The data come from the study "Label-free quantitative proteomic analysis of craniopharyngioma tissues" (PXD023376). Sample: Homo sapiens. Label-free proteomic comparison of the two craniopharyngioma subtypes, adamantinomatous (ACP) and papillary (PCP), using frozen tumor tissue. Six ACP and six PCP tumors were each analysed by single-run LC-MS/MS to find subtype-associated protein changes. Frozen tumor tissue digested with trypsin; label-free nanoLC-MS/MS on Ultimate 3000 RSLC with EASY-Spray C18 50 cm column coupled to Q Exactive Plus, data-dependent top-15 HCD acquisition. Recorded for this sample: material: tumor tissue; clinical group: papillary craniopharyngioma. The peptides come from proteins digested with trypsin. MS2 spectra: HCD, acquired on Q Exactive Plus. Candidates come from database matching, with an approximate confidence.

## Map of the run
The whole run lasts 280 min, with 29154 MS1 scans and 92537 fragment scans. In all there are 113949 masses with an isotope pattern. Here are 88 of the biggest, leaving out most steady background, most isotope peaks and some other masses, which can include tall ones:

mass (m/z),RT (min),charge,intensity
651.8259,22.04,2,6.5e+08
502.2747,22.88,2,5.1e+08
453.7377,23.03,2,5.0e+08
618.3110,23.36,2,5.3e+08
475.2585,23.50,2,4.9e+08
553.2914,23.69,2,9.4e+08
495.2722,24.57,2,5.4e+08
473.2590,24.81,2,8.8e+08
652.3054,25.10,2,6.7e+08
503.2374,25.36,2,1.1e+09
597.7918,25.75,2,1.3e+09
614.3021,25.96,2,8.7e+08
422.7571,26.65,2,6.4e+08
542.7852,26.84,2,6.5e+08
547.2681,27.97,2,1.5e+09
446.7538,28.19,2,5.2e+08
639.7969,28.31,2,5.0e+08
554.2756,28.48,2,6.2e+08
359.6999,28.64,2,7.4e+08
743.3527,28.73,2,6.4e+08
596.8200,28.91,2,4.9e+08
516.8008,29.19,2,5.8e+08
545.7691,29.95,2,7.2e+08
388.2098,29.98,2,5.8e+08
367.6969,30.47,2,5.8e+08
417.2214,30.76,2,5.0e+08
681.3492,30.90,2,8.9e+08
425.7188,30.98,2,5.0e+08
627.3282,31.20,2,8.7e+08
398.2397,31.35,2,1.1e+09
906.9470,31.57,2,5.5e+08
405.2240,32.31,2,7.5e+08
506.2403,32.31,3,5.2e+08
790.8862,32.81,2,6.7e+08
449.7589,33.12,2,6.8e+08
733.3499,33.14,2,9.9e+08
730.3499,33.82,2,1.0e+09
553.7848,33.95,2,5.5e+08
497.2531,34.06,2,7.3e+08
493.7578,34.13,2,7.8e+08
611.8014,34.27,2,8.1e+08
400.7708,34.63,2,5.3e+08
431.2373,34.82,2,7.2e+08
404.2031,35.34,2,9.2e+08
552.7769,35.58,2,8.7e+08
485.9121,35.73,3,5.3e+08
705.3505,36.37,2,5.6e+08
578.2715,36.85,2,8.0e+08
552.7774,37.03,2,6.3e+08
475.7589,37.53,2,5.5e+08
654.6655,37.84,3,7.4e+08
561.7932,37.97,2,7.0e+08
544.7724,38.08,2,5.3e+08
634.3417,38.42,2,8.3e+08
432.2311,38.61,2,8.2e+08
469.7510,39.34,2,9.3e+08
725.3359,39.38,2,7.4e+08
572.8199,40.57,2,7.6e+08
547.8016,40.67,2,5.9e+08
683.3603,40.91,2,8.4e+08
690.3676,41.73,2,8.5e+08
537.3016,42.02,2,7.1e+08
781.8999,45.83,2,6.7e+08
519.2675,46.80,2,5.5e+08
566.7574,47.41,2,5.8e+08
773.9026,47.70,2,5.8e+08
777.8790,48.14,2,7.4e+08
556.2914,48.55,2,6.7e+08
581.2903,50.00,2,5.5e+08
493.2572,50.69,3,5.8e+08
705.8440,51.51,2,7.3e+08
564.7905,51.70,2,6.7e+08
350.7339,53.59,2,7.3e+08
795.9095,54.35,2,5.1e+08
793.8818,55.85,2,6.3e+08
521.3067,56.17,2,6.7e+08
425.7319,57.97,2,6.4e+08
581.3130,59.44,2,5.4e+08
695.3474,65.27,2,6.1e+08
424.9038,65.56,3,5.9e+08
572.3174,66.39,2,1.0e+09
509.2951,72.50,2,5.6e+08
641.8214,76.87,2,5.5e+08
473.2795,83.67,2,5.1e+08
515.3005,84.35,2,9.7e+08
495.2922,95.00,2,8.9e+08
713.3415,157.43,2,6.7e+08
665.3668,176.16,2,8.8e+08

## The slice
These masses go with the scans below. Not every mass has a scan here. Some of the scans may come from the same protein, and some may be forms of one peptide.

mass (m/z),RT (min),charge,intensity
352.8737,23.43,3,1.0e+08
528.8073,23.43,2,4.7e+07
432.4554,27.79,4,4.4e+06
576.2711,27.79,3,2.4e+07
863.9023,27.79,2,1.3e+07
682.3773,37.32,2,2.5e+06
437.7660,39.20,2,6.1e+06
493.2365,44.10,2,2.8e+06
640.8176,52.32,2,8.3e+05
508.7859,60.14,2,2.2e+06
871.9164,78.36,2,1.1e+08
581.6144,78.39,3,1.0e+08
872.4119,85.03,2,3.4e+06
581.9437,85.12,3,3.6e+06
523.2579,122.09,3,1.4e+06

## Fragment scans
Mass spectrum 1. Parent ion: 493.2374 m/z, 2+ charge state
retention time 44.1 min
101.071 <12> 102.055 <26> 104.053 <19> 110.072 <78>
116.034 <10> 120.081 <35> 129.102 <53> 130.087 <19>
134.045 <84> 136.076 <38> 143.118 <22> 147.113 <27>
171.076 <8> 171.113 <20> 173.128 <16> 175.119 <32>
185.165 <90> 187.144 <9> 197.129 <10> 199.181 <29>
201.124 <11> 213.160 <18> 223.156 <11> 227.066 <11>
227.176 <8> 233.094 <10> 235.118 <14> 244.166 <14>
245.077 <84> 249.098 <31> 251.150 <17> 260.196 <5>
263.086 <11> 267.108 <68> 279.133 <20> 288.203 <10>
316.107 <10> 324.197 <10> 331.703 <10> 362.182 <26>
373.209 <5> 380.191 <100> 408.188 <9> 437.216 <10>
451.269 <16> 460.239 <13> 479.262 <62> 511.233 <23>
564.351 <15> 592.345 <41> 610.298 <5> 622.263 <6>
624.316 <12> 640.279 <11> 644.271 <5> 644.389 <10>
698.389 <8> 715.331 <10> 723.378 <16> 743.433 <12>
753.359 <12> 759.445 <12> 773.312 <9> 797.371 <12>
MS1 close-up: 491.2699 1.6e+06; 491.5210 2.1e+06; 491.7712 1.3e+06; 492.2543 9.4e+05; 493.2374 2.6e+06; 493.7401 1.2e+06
Candidate: VIEHIMED 0.99
Protein: Protein S100-A9 (S100A9, P06702)
Ion assignments: [(102.055, "imm E"), (104.053, "imm M"), (110.072, "imm H"), (116.034, "y1-H2O+"), (134.045, "y1+"), (185.165, "a2+"), (213.160, "b2+"), (245.077, "y2-H2O+"), (263.086, "y2+"), (362.182, "IEH-H2O internal"), (380.191, "IEH internal"), (451.269, "a4+"), (479.262, "b4+"), (511.233, "EHIM internal"), (564.351, "a5+"), (592.345, "b5+"), (644.271, "y5+"), (773.312, "y6+")]

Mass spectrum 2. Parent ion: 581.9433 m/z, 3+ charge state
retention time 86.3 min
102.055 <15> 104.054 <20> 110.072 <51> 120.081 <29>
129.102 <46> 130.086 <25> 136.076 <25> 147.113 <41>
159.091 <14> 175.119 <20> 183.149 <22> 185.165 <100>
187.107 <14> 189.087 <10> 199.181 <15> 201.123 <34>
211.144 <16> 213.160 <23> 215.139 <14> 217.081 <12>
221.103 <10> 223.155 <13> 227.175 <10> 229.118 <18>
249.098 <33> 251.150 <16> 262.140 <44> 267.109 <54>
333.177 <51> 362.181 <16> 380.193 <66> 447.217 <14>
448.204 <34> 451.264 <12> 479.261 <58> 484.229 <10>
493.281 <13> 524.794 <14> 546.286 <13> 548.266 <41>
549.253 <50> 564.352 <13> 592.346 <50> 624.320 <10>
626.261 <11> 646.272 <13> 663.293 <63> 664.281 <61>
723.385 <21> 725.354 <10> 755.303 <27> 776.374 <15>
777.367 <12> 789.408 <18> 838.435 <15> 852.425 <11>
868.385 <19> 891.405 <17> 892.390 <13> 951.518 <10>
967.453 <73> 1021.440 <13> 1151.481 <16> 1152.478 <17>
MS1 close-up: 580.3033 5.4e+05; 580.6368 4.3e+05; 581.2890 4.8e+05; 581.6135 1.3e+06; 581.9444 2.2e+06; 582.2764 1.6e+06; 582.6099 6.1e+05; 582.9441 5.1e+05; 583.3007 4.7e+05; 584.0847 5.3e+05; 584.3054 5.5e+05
Relative to scan 1, the neutral mass is about 758.35 Da heavier. Recurring here: scan 1's b2+, b4+ and b5+. Moved by the same mass: that scan's y1+ to 892.390 (y8+ here), y2+ to 1021.440 (y9+ here).
Candidate: VIEHIMEDLDTN[+0.9840]ADK 0.95
Protein: Protein S100-A9 (S100A9, P06702)
Ion assignments: [(102.055, "imm E"), (104.054, "imm M"), (110.072, "imm H"), (129.102, "y1-H2O+"), (130.086, "y1-NH3+"), (147.113, "y1+"), (185.165, "a2+"), (189.087, "DT-CO internal"), (201.123, "DL-CO internal"), (213.160, "b2+"), (217.081, "DT internal"), (223.155, "HI-CO internal"), (229.118, "DL internal"), (249.098, "EH-H2O internal"), (251.150, "HI internal"), (262.140, "y2+"), (267.109, "EH internal"), (333.177, "y3+"), (362.181, "IEH-H2O internal"), (380.193, "IEH internal"), (448.204, "y4+"), (451.264, "a4+"), (479.261, "b4+"), (484.229, "b8++"), (493.281, "IEHI internal"), (549.253, "y5+"), (564.352, "a5+"), (592.346, "b5+"), (646.272, "y6-H2O+"), (664.281, "y6+"), (723.385, "b6+"), (777.367, "y7+"), (852.425, "b7+"), (892.390, "y8+"), (967.453, "b8+"), (1021.440, "y9+"), (1152.478, "y10+")]

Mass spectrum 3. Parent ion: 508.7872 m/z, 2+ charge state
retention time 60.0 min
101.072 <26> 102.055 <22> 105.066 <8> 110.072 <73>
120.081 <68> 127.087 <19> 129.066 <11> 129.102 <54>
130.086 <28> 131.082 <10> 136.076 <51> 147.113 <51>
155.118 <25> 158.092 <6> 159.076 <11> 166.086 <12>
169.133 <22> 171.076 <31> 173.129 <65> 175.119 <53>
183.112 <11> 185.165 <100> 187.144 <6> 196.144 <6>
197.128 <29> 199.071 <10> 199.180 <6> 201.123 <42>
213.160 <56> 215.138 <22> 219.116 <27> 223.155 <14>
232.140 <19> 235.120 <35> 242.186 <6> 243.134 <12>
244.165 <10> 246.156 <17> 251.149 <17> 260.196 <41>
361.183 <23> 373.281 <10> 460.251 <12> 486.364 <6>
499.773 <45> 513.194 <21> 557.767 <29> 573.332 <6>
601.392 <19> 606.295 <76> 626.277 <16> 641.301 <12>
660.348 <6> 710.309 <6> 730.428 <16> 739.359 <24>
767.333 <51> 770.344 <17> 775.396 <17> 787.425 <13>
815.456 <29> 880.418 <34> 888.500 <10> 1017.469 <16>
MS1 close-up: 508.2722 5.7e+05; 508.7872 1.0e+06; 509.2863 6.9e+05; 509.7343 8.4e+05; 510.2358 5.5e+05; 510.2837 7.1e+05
Candidate: QSAEDILLK 0.99
Protein: Laminin subunit beta-1 (LAMB1, P07942)
Ion assignments: [(101.072, "a1+"), (102.055, "imm E"), (129.102, "y1-H2O+"), (130.086, "y1-NH3+"), (147.113, "y1+"), (199.071, "b2-NH3+"), (242.186, "y2-H2O+"), (260.196, "y2+"), (373.281, "y3+"), (486.364, "y4+"), (499.773, "prec-H2O++"), (513.194, "b5-H2O+"), (601.392, "y5+"), (626.277, "b6-H2O+"), (730.428, "y6+"), (739.359, "b7-H2O+"), (888.500, "y8+")]

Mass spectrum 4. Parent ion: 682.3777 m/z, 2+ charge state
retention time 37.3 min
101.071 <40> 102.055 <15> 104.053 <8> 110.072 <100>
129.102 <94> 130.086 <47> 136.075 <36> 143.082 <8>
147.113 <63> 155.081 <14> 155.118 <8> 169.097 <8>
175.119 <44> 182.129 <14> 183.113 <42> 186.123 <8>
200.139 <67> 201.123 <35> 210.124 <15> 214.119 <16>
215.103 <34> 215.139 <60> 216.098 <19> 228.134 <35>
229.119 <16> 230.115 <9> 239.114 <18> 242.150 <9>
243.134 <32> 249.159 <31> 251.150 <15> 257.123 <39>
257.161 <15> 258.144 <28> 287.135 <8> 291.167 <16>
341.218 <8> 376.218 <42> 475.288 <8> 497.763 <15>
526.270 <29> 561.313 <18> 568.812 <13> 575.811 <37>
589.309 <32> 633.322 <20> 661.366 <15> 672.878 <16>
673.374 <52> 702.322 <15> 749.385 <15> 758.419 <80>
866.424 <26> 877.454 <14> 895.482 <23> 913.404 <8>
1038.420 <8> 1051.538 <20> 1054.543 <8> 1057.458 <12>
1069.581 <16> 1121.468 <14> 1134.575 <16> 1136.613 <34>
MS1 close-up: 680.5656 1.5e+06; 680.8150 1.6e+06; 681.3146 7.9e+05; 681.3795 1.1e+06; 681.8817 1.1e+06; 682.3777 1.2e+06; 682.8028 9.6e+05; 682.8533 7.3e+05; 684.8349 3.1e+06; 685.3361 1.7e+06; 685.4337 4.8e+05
Candidate: QVLQHPWVTQK 0.99
Protein: Ribosomal protein S6 kinase alpha-1 (RPS6KA1, Q15418)
Ion assignments: [(101.071, "a1+"), (110.072, "imm H"), (129.102, "y1-H2O+"), (130.086, "y1-NH3+"), (147.113, "y1+"), (183.113, "VT-H2O internal"), (200.139, "a2+"), (201.123, "VT internal"), (210.124, "b2-H2O+"), (228.134, "b2+"), (230.115, "TQ internal"), (242.150, "LQ internal"), (257.161, "y2-H2O+"), (258.144, "y2-NH3+"), (341.218, "b3+"), (376.218, "y3+"), (475.288, "y4+"), (568.812, "y9++"), (589.309, "b5-NH3+"), (661.366, "y5+"), (673.374, "prec-H2O++"), (758.419, "y6+"), (895.482, "y7+"), (1136.613, "y9+")]

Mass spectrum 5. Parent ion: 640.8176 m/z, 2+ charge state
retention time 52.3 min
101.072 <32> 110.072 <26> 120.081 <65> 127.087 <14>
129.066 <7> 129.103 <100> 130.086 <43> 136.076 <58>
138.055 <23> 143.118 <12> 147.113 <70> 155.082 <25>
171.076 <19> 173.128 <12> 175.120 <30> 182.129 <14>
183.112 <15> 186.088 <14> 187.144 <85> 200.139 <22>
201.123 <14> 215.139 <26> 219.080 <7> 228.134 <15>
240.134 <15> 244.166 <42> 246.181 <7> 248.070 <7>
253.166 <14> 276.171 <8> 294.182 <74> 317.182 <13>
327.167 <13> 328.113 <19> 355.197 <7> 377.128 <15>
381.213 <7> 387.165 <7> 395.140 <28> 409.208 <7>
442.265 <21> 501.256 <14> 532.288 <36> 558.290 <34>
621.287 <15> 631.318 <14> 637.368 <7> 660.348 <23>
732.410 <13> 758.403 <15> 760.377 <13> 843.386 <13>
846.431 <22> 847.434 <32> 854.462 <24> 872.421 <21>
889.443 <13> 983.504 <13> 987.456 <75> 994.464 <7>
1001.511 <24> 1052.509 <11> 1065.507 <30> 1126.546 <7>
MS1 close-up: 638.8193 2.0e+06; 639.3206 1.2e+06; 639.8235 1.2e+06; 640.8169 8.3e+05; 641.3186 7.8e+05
Candidate: LRFDQPDDFK 0.99
Protein: Basement membrane-specific heparan sulfate proteoglycan core protein (HSPG2, P98160)
Ion assignments: [(101.072, "imm Q"), (120.081, "imm F"), (129.103, "y1-H2O+"), (130.086, "y1-NH3+"), (147.113, "y1+"), (253.166, "b2-NH3+"), (276.171, "y2-H2O+"), (294.182, "y2+"), (328.113, "PDD internal"), (409.208, "y3+"), (532.288, "b4+"), (621.287, "y5+"), (660.348, "b5+"), (872.421, "b7+"), (987.456, "b8+")]
Further peaks fit a co-eluting peptide: QVYMSLPQGEK, charge 2, m/z 640.32; its peaks: b2+ 228.134, y5+ 558.290, y7+ 758.403, y8+ 889.443, y9+ 1052.509

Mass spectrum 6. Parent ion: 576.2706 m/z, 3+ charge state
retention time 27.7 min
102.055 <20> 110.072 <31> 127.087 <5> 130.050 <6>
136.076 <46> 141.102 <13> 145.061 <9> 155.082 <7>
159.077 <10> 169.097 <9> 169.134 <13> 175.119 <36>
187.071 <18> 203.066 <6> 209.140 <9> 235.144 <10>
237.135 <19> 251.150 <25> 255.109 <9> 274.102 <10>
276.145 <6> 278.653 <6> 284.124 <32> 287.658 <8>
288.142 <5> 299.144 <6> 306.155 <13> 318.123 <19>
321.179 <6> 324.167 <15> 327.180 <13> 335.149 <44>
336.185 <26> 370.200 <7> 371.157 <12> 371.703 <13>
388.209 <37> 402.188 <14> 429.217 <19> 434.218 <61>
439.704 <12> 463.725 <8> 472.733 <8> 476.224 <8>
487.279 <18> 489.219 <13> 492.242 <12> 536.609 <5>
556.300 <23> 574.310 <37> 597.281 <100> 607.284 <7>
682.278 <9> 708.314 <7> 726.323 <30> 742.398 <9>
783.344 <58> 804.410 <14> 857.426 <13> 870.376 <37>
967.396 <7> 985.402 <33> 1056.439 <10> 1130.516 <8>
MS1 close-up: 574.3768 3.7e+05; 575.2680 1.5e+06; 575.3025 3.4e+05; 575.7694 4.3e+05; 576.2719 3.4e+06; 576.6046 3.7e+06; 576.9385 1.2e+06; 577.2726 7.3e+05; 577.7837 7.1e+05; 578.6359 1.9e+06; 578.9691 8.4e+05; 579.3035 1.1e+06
Candidate: LHHVSPADSGEYVC[+57.0215]R 0.99
Protein: Basement membrane-specific heparan sulfate proteoglycan core protein (HSPG2, P98160)
Ion assignments: [(102.055, "imm E"), (110.072, "imm H"), (136.076, "imm Y"), (141.102, "PA-CO internal"), (145.061, "SG internal"), (159.077, "AD-CO internal"), (169.097, "PA internal"), (175.119, "y1+"), (187.071, "AD internal"), (203.066, "DS internal"), (209.140, "HV-CO internal"), (237.135, "HV internal"), (251.150, "b2+"), (274.102, "ADS internal"), (278.653, "b5-H2O++"), (284.124, "PAD internal"), (287.658, "b5++"), (299.144, "y4++"), (306.155, "HVS-H2O internal"), (318.123, "y2-NH3+"), (324.167, "HVS internal"), (327.180, "b6-H2O++"), (335.149, "y2+"), (336.185, "b6++"), (370.200, "b3-H2O+"), (371.157, "SPAD internal"), (371.703, "b7++"), (388.209, "b3+"), (429.217, "b8++"), (434.218, "y3+"), (463.725, "b9-H2O++"), (472.733, "b9++"), (487.279, "b4+"), (492.242, "b10-H2O++"), (556.300, "b5-H2O+"), (574.310, "b5+"), (597.281, "y4+"), (708.314, "y5-H2O+"), (726.323, "y5+"), (742.398, "b7+"), (783.344, "y6+"), (857.426, "b8+"), (870.376, "y7+"), (967.396, "y8-H2O+"), (985.402, "y8+"), (1056.439, "y9+"), (1130.516, "b11+")]

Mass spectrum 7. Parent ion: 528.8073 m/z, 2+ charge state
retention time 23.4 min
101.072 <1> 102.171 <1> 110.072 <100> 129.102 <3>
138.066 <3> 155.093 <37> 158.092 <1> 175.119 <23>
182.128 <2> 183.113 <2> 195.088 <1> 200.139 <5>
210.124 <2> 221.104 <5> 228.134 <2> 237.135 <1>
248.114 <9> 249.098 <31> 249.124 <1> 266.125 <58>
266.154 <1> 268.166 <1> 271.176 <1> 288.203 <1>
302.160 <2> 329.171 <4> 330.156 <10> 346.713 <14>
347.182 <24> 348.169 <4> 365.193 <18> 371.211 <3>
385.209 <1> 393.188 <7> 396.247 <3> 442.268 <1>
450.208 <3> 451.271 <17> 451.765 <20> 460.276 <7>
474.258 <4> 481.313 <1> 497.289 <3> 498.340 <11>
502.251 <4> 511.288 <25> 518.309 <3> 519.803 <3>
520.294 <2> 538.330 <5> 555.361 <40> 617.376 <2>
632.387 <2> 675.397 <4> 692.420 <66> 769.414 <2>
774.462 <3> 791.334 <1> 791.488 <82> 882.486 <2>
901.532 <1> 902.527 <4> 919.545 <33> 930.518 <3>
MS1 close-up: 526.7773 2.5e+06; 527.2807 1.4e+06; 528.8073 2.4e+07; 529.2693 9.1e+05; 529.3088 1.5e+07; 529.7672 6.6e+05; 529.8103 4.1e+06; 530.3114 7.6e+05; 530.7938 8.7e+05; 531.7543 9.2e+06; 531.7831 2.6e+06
Candidate: HQVHGPLLR 0.99
Protein: Basement membrane-specific heparan sulfate proteoglycan core protein (HSPG2, P98160)
Ion assignments: [(101.072, "imm Q"), (110.072, "imm H"), (158.092, "y1-NH3+"), (175.119, "y1+"), (195.088, "HG internal"), (200.139, "QV-CO internal"), (228.134, "QV internal"), (237.135, "VH internal"), (248.114, "b2-H2O+"), (249.098, "b2-NH3+"), (266.125, "b2+"), (268.166, "GPL internal"), (271.176, "y2-NH3+"), (288.203, "y2+"), (346.713, "y6++"), (347.182, "b3-H2O+"), (348.169, "b3-NH3+"), (365.193, "b3+"), (385.209, "b7++"), (396.247, "y7++"), (451.765, "y8-NH3++"), (460.276, "y8++"), (474.258, "a4+"), (481.313, "y4-NH3+"), (498.340, "y4+"), (502.251, "b4+"), (519.803, "prec-H2O++"), (520.294, "prec-NH3++"), (538.330, "y5-NH3+"), (555.361, "y5+"), (675.397, "y6-NH3+"), (692.420, "y6+"), (769.414, "b7+"), (774.462, "y7-NH3+"), (791.488, "y7+"), (882.486, "b8+"), (902.527, "y8-NH3+"), (919.545, "y8+")]

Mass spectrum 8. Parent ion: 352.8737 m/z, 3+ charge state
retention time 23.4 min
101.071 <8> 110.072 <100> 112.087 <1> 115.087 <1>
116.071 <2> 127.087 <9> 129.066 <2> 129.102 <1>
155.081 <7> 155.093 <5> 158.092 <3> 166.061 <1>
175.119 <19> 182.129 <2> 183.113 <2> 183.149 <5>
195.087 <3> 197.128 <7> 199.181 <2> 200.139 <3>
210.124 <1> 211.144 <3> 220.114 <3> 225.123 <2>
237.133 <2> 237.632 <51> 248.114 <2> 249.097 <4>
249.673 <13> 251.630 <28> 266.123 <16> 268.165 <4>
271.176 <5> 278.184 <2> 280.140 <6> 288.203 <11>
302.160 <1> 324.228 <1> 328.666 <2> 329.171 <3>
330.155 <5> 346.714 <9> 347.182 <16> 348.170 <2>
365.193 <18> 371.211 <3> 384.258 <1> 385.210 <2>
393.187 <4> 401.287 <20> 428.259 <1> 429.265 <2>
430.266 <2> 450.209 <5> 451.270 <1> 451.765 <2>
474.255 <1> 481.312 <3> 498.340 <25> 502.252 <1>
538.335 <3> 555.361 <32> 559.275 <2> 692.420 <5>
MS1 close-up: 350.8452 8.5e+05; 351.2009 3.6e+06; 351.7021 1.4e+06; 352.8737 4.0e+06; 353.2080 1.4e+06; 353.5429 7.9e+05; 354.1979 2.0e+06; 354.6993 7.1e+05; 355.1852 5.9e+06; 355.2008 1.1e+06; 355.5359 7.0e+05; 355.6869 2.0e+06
The same neutral mass as scan 7, at another charge and at about the same time. Shared peaks include that scan's b4+, b7++, y1+, y2+, y4+, y5+, y6+ and y6++.
Candidate: HQVHGPLLR 0.99
Protein: Basement membrane-specific heparan sulfate proteoglycan core protein (HSPG2, P98160)
Ion assignments: [(101.071, "imm Q"), (110.072, "imm H"), (112.087, "imm R-NH3"), (127.087, "GP-CO internal"), (155.081, "GP internal"), (158.092, "y1-NH3+"), (175.119, "y1+"), (183.149, "PL-CO internal"), (195.087, "HG internal"), (211.144, "PL internal"), (237.133, "VH internal"), (248.114, "b2-H2O+"), (249.097, "b2-NH3+"), (249.673, "y4++"), (251.630, "b4++"), (266.123, "b2+"), (268.165, "GPL internal"), (271.176, "y2-NH3+"), (278.184, "y5++"), (280.140, "b5++"), (288.203, "y2+"), (324.228, "PLL internal"), (328.666, "b6++"), (346.714, "y6++"), (347.182, "b3-H2O+"), (348.170, "b3-NH3+"), (365.193, "b3+"), (384.258, "y3-NH3+"), (385.210, "b7++"), (401.287, "y3+"), (451.765, "y8-NH3++"), (474.255, "a4+"), (481.312, "y4-NH3+"), (498.340, "y4+"), (502.252, "b4+"), (538.335, "y5-NH3+"), (555.361, "y5+"), (559.275, "b5+"), (692.420, "y6+")]

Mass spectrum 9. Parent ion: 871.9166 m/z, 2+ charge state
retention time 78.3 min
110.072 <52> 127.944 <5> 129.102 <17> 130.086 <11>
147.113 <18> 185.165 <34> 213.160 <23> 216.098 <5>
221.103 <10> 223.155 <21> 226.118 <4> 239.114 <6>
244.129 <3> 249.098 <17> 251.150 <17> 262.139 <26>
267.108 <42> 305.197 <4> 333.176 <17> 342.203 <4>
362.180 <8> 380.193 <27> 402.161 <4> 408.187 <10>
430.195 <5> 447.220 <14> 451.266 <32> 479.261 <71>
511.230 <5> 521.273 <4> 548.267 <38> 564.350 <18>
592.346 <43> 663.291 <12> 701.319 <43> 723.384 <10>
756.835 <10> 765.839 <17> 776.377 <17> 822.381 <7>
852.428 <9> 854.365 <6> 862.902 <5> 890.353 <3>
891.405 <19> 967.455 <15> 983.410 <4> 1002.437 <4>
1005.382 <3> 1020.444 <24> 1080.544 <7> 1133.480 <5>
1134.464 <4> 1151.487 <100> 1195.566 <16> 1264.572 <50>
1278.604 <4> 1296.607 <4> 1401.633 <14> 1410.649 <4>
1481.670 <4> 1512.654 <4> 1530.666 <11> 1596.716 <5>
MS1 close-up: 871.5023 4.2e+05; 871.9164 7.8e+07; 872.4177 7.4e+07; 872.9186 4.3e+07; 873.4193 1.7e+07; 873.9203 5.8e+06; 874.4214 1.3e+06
Relative to scan 2, this peptide measures about 0.99 Da lighter. The peaks in common include scan 2's b4+, b5+, b6+, b7+, b8+, y1+, y2+ and y3+. Shifted by that mass: scan 2's y4+ to 447.220, y5+ to 548.267, y6+ to 663.291, y7+ to 776.377, y8+ to 891.405.
Candidate: VIEHIMEDLDTNADK 0.99
Protein: Protein S100-A9 (S100A9, P06702)
Ion assignments: [(110.072, "imm H"), (129.102, "y1-H2O+"), (130.086, "y1-NH3+"), (147.113, "y1+"), (185.165, "a2+"), (213.160, "b2+"), (216.098, "TN internal"), (223.155, "HI-CO internal"), (239.114, "EH-CO internal"), (244.129, "y2-H2O+"), (249.098, "EH-H2O internal"), (251.150, "HI internal"), (262.139, "y2+"), (267.108, "EH internal"), (333.176, "y3+"), (342.203, "b3+"), (362.180, "IEH-H2O internal"), (380.193, "IEH internal"), (402.161, "DTNA internal"), (430.195, "y4-NH3+"), (447.220, "y4+"), (451.266, "a4+"), (479.261, "b4+"), (511.230, "EHIM internal"), (548.267, "y5+"), (564.350, "a5+"), (592.346, "b5+"), (663.291, "y6+"), (701.319, "y12++"), (723.384, "b6+"), (756.835, "y13-H2O++"), (765.839, "y13++"), (776.377, "y7+"), (822.381, "y14++"), (852.428, "b7+"), (862.902, "prec-H2O++"), (891.405, "y8+"), (967.455, "b8+"), (1002.437, "y9-H2O+"), (1020.444, "y9+"), (1080.544, "b9+"), (1133.480, "y10-H2O+"), (1134.464, "y10-NH3+"), (1151.487, "y10+"), (1195.566, "b10+"), (1264.572, "y11+"), (1278.604, "b11-H2O+"), (1296.607, "b11+"), (1401.633, "y12+"), (1410.649, "b12+"), (1512.654, "y13-H2O+"), (1530.666, "y13+"), (1596.716, "b14+")]

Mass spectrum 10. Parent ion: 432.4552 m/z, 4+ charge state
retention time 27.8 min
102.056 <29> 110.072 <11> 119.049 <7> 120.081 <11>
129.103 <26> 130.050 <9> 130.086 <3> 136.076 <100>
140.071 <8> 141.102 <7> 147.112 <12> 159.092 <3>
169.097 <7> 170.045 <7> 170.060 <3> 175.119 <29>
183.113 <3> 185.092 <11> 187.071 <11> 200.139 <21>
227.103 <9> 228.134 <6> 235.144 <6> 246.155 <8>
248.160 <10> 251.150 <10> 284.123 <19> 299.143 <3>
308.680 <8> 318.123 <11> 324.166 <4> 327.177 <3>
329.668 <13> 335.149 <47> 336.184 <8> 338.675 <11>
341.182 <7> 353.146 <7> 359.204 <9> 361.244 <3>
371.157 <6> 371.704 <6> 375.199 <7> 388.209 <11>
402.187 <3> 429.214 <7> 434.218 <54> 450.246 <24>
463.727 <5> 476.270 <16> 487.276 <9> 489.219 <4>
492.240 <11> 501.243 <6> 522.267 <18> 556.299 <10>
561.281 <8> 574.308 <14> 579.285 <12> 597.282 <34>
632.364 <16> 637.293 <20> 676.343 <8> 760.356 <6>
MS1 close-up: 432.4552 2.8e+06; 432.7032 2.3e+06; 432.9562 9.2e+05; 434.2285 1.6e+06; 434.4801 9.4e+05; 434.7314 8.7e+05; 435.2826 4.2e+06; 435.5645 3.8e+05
Same neutral mass as scan 6, in a different charge state and at about the same time. Shared peaks include that scan's b6++, b7++, b8++, y1+, y2+, y3+, y4+ and y4++.
Candidate: LHHVSPADSGEYVC[+57.0215]R 0.99
Protein: Basement membrane-specific heparan sulfate proteoglycan core protein (HSPG2, P98160)
Ion assignments: [(102.056, "imm E"), (110.072, "imm H"), (136.076, "imm Y"), (141.102, "PA-CO internal"), (169.097, "PA internal"), (175.119, "y1+"), (185.092, "SP internal"), (187.071, "AD internal"), (251.150, "b2+"), (284.123, "PAD internal"), (299.143, "y4++"), (318.123, "y2-NH3+"), (324.166, "HVS internal"), (327.177, "b6-H2O++"), (335.149, "y2+"), (336.184, "b6++"), (371.157, "SPAD internal"), (371.704, "b7++"), (388.209, "b3+"), (429.214, "b8++"), (434.218, "y3+"), (463.727, "b9-H2O++"), (487.276, "b4+"), (492.240, "b10-H2O++"), (501.243, "b10++"), (556.299, "b5-H2O+"), (574.308, "b5+"), (597.282, "y4+")]

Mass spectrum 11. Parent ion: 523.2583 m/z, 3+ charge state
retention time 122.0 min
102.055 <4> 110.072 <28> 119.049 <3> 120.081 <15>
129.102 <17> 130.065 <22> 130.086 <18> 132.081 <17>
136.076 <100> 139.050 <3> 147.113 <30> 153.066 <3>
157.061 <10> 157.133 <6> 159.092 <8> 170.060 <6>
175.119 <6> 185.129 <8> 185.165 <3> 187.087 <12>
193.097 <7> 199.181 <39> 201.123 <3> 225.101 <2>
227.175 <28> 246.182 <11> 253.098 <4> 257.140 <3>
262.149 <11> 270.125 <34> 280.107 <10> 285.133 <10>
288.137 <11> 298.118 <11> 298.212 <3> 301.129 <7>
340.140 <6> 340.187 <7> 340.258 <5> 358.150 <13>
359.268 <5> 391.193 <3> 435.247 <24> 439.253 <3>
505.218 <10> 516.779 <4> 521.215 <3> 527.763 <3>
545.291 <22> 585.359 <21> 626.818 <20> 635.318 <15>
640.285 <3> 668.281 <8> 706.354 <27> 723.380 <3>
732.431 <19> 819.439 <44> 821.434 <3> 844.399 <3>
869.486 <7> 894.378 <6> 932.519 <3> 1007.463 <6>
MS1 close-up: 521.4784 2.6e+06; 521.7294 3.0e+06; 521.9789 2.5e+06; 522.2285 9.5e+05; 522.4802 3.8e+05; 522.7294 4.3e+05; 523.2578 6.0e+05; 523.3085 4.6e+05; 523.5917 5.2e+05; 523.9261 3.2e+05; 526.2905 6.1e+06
Candidate: EWYGYHFPELVK 0.99
Protein: Nucleolar protein 56 (NOP56, O00567)
Ion assignments: [(102.055, "a1+"), (110.072, "imm H"), (120.081, "imm F"), (129.102, "y1-H2O+"), (130.086, "y1-NH3+"), (136.076, "imm Y"), (147.113, "y1+"), (159.092, "imm W"), (246.182, "y2+"), (257.140, "HF-CO internal"), (285.133, "HF internal"), (288.137, "a2+"), (298.118, "b2-H2O+"), (301.129, "YH internal"), (340.187, "PEL internal"), (358.150, "GYH internal"), (359.268, "y3+"), (435.247, "y7++"), (439.253, "PELV internal"), (505.218, "GYHF internal"), (516.779, "y8++"), (521.215, "YGYH internal"), (545.291, "y9++"), (585.359, "y5+"), (626.818, "y10++"), (732.431, "y6+"), (869.486, "y7+")]

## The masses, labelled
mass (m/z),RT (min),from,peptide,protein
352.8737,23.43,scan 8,HQVHGPLLR,HSPG2
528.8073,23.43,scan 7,HQVHGPLLR,HSPG2
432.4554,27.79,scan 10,LHHVSPADSGEYVC[+57.0215]R,HSPG2
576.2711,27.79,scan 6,LHHVSPADSGEYVC[+57.0215]R,HSPG2
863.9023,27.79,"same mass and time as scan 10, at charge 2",LHHVSPADSGEYVC[+57.0215]R,HSPG2
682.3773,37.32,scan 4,QVLQHPWVTQK,RPS6KA1
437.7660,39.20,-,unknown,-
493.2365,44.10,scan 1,VIEHIMED,S100A9
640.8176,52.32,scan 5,LRFDQPDDFK,HSPG2
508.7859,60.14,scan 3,QSAEDILLK,LAMB1
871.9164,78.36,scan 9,VIEHIMEDLDTNADK,S100A9
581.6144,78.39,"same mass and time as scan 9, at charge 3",VIEHIMEDLDTNADK,S100A9
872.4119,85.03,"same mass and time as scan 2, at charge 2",VIEHIMEDLDTN[+0.9840]ADK,S100A9
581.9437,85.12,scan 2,VIEHIMEDLDTN[+0.9840]ADK,S100A9
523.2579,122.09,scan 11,EWYGYHFPELVK,NOP56

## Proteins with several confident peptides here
- Scans 1, 2 and 9: 2 peptides of Protein S100-A9 (S100A9, P06702). These scans cover residues 58-72 of its 114 residues.
- Scans 5, 6, 7, 8 and 10: 3 peptides of Basement membrane-specific heparan sulfate proteoglycan core protein (HSPG2, P98160). These scans cover residues 542-551, 2780-2794 and 2871-2879 of its 4391 residues.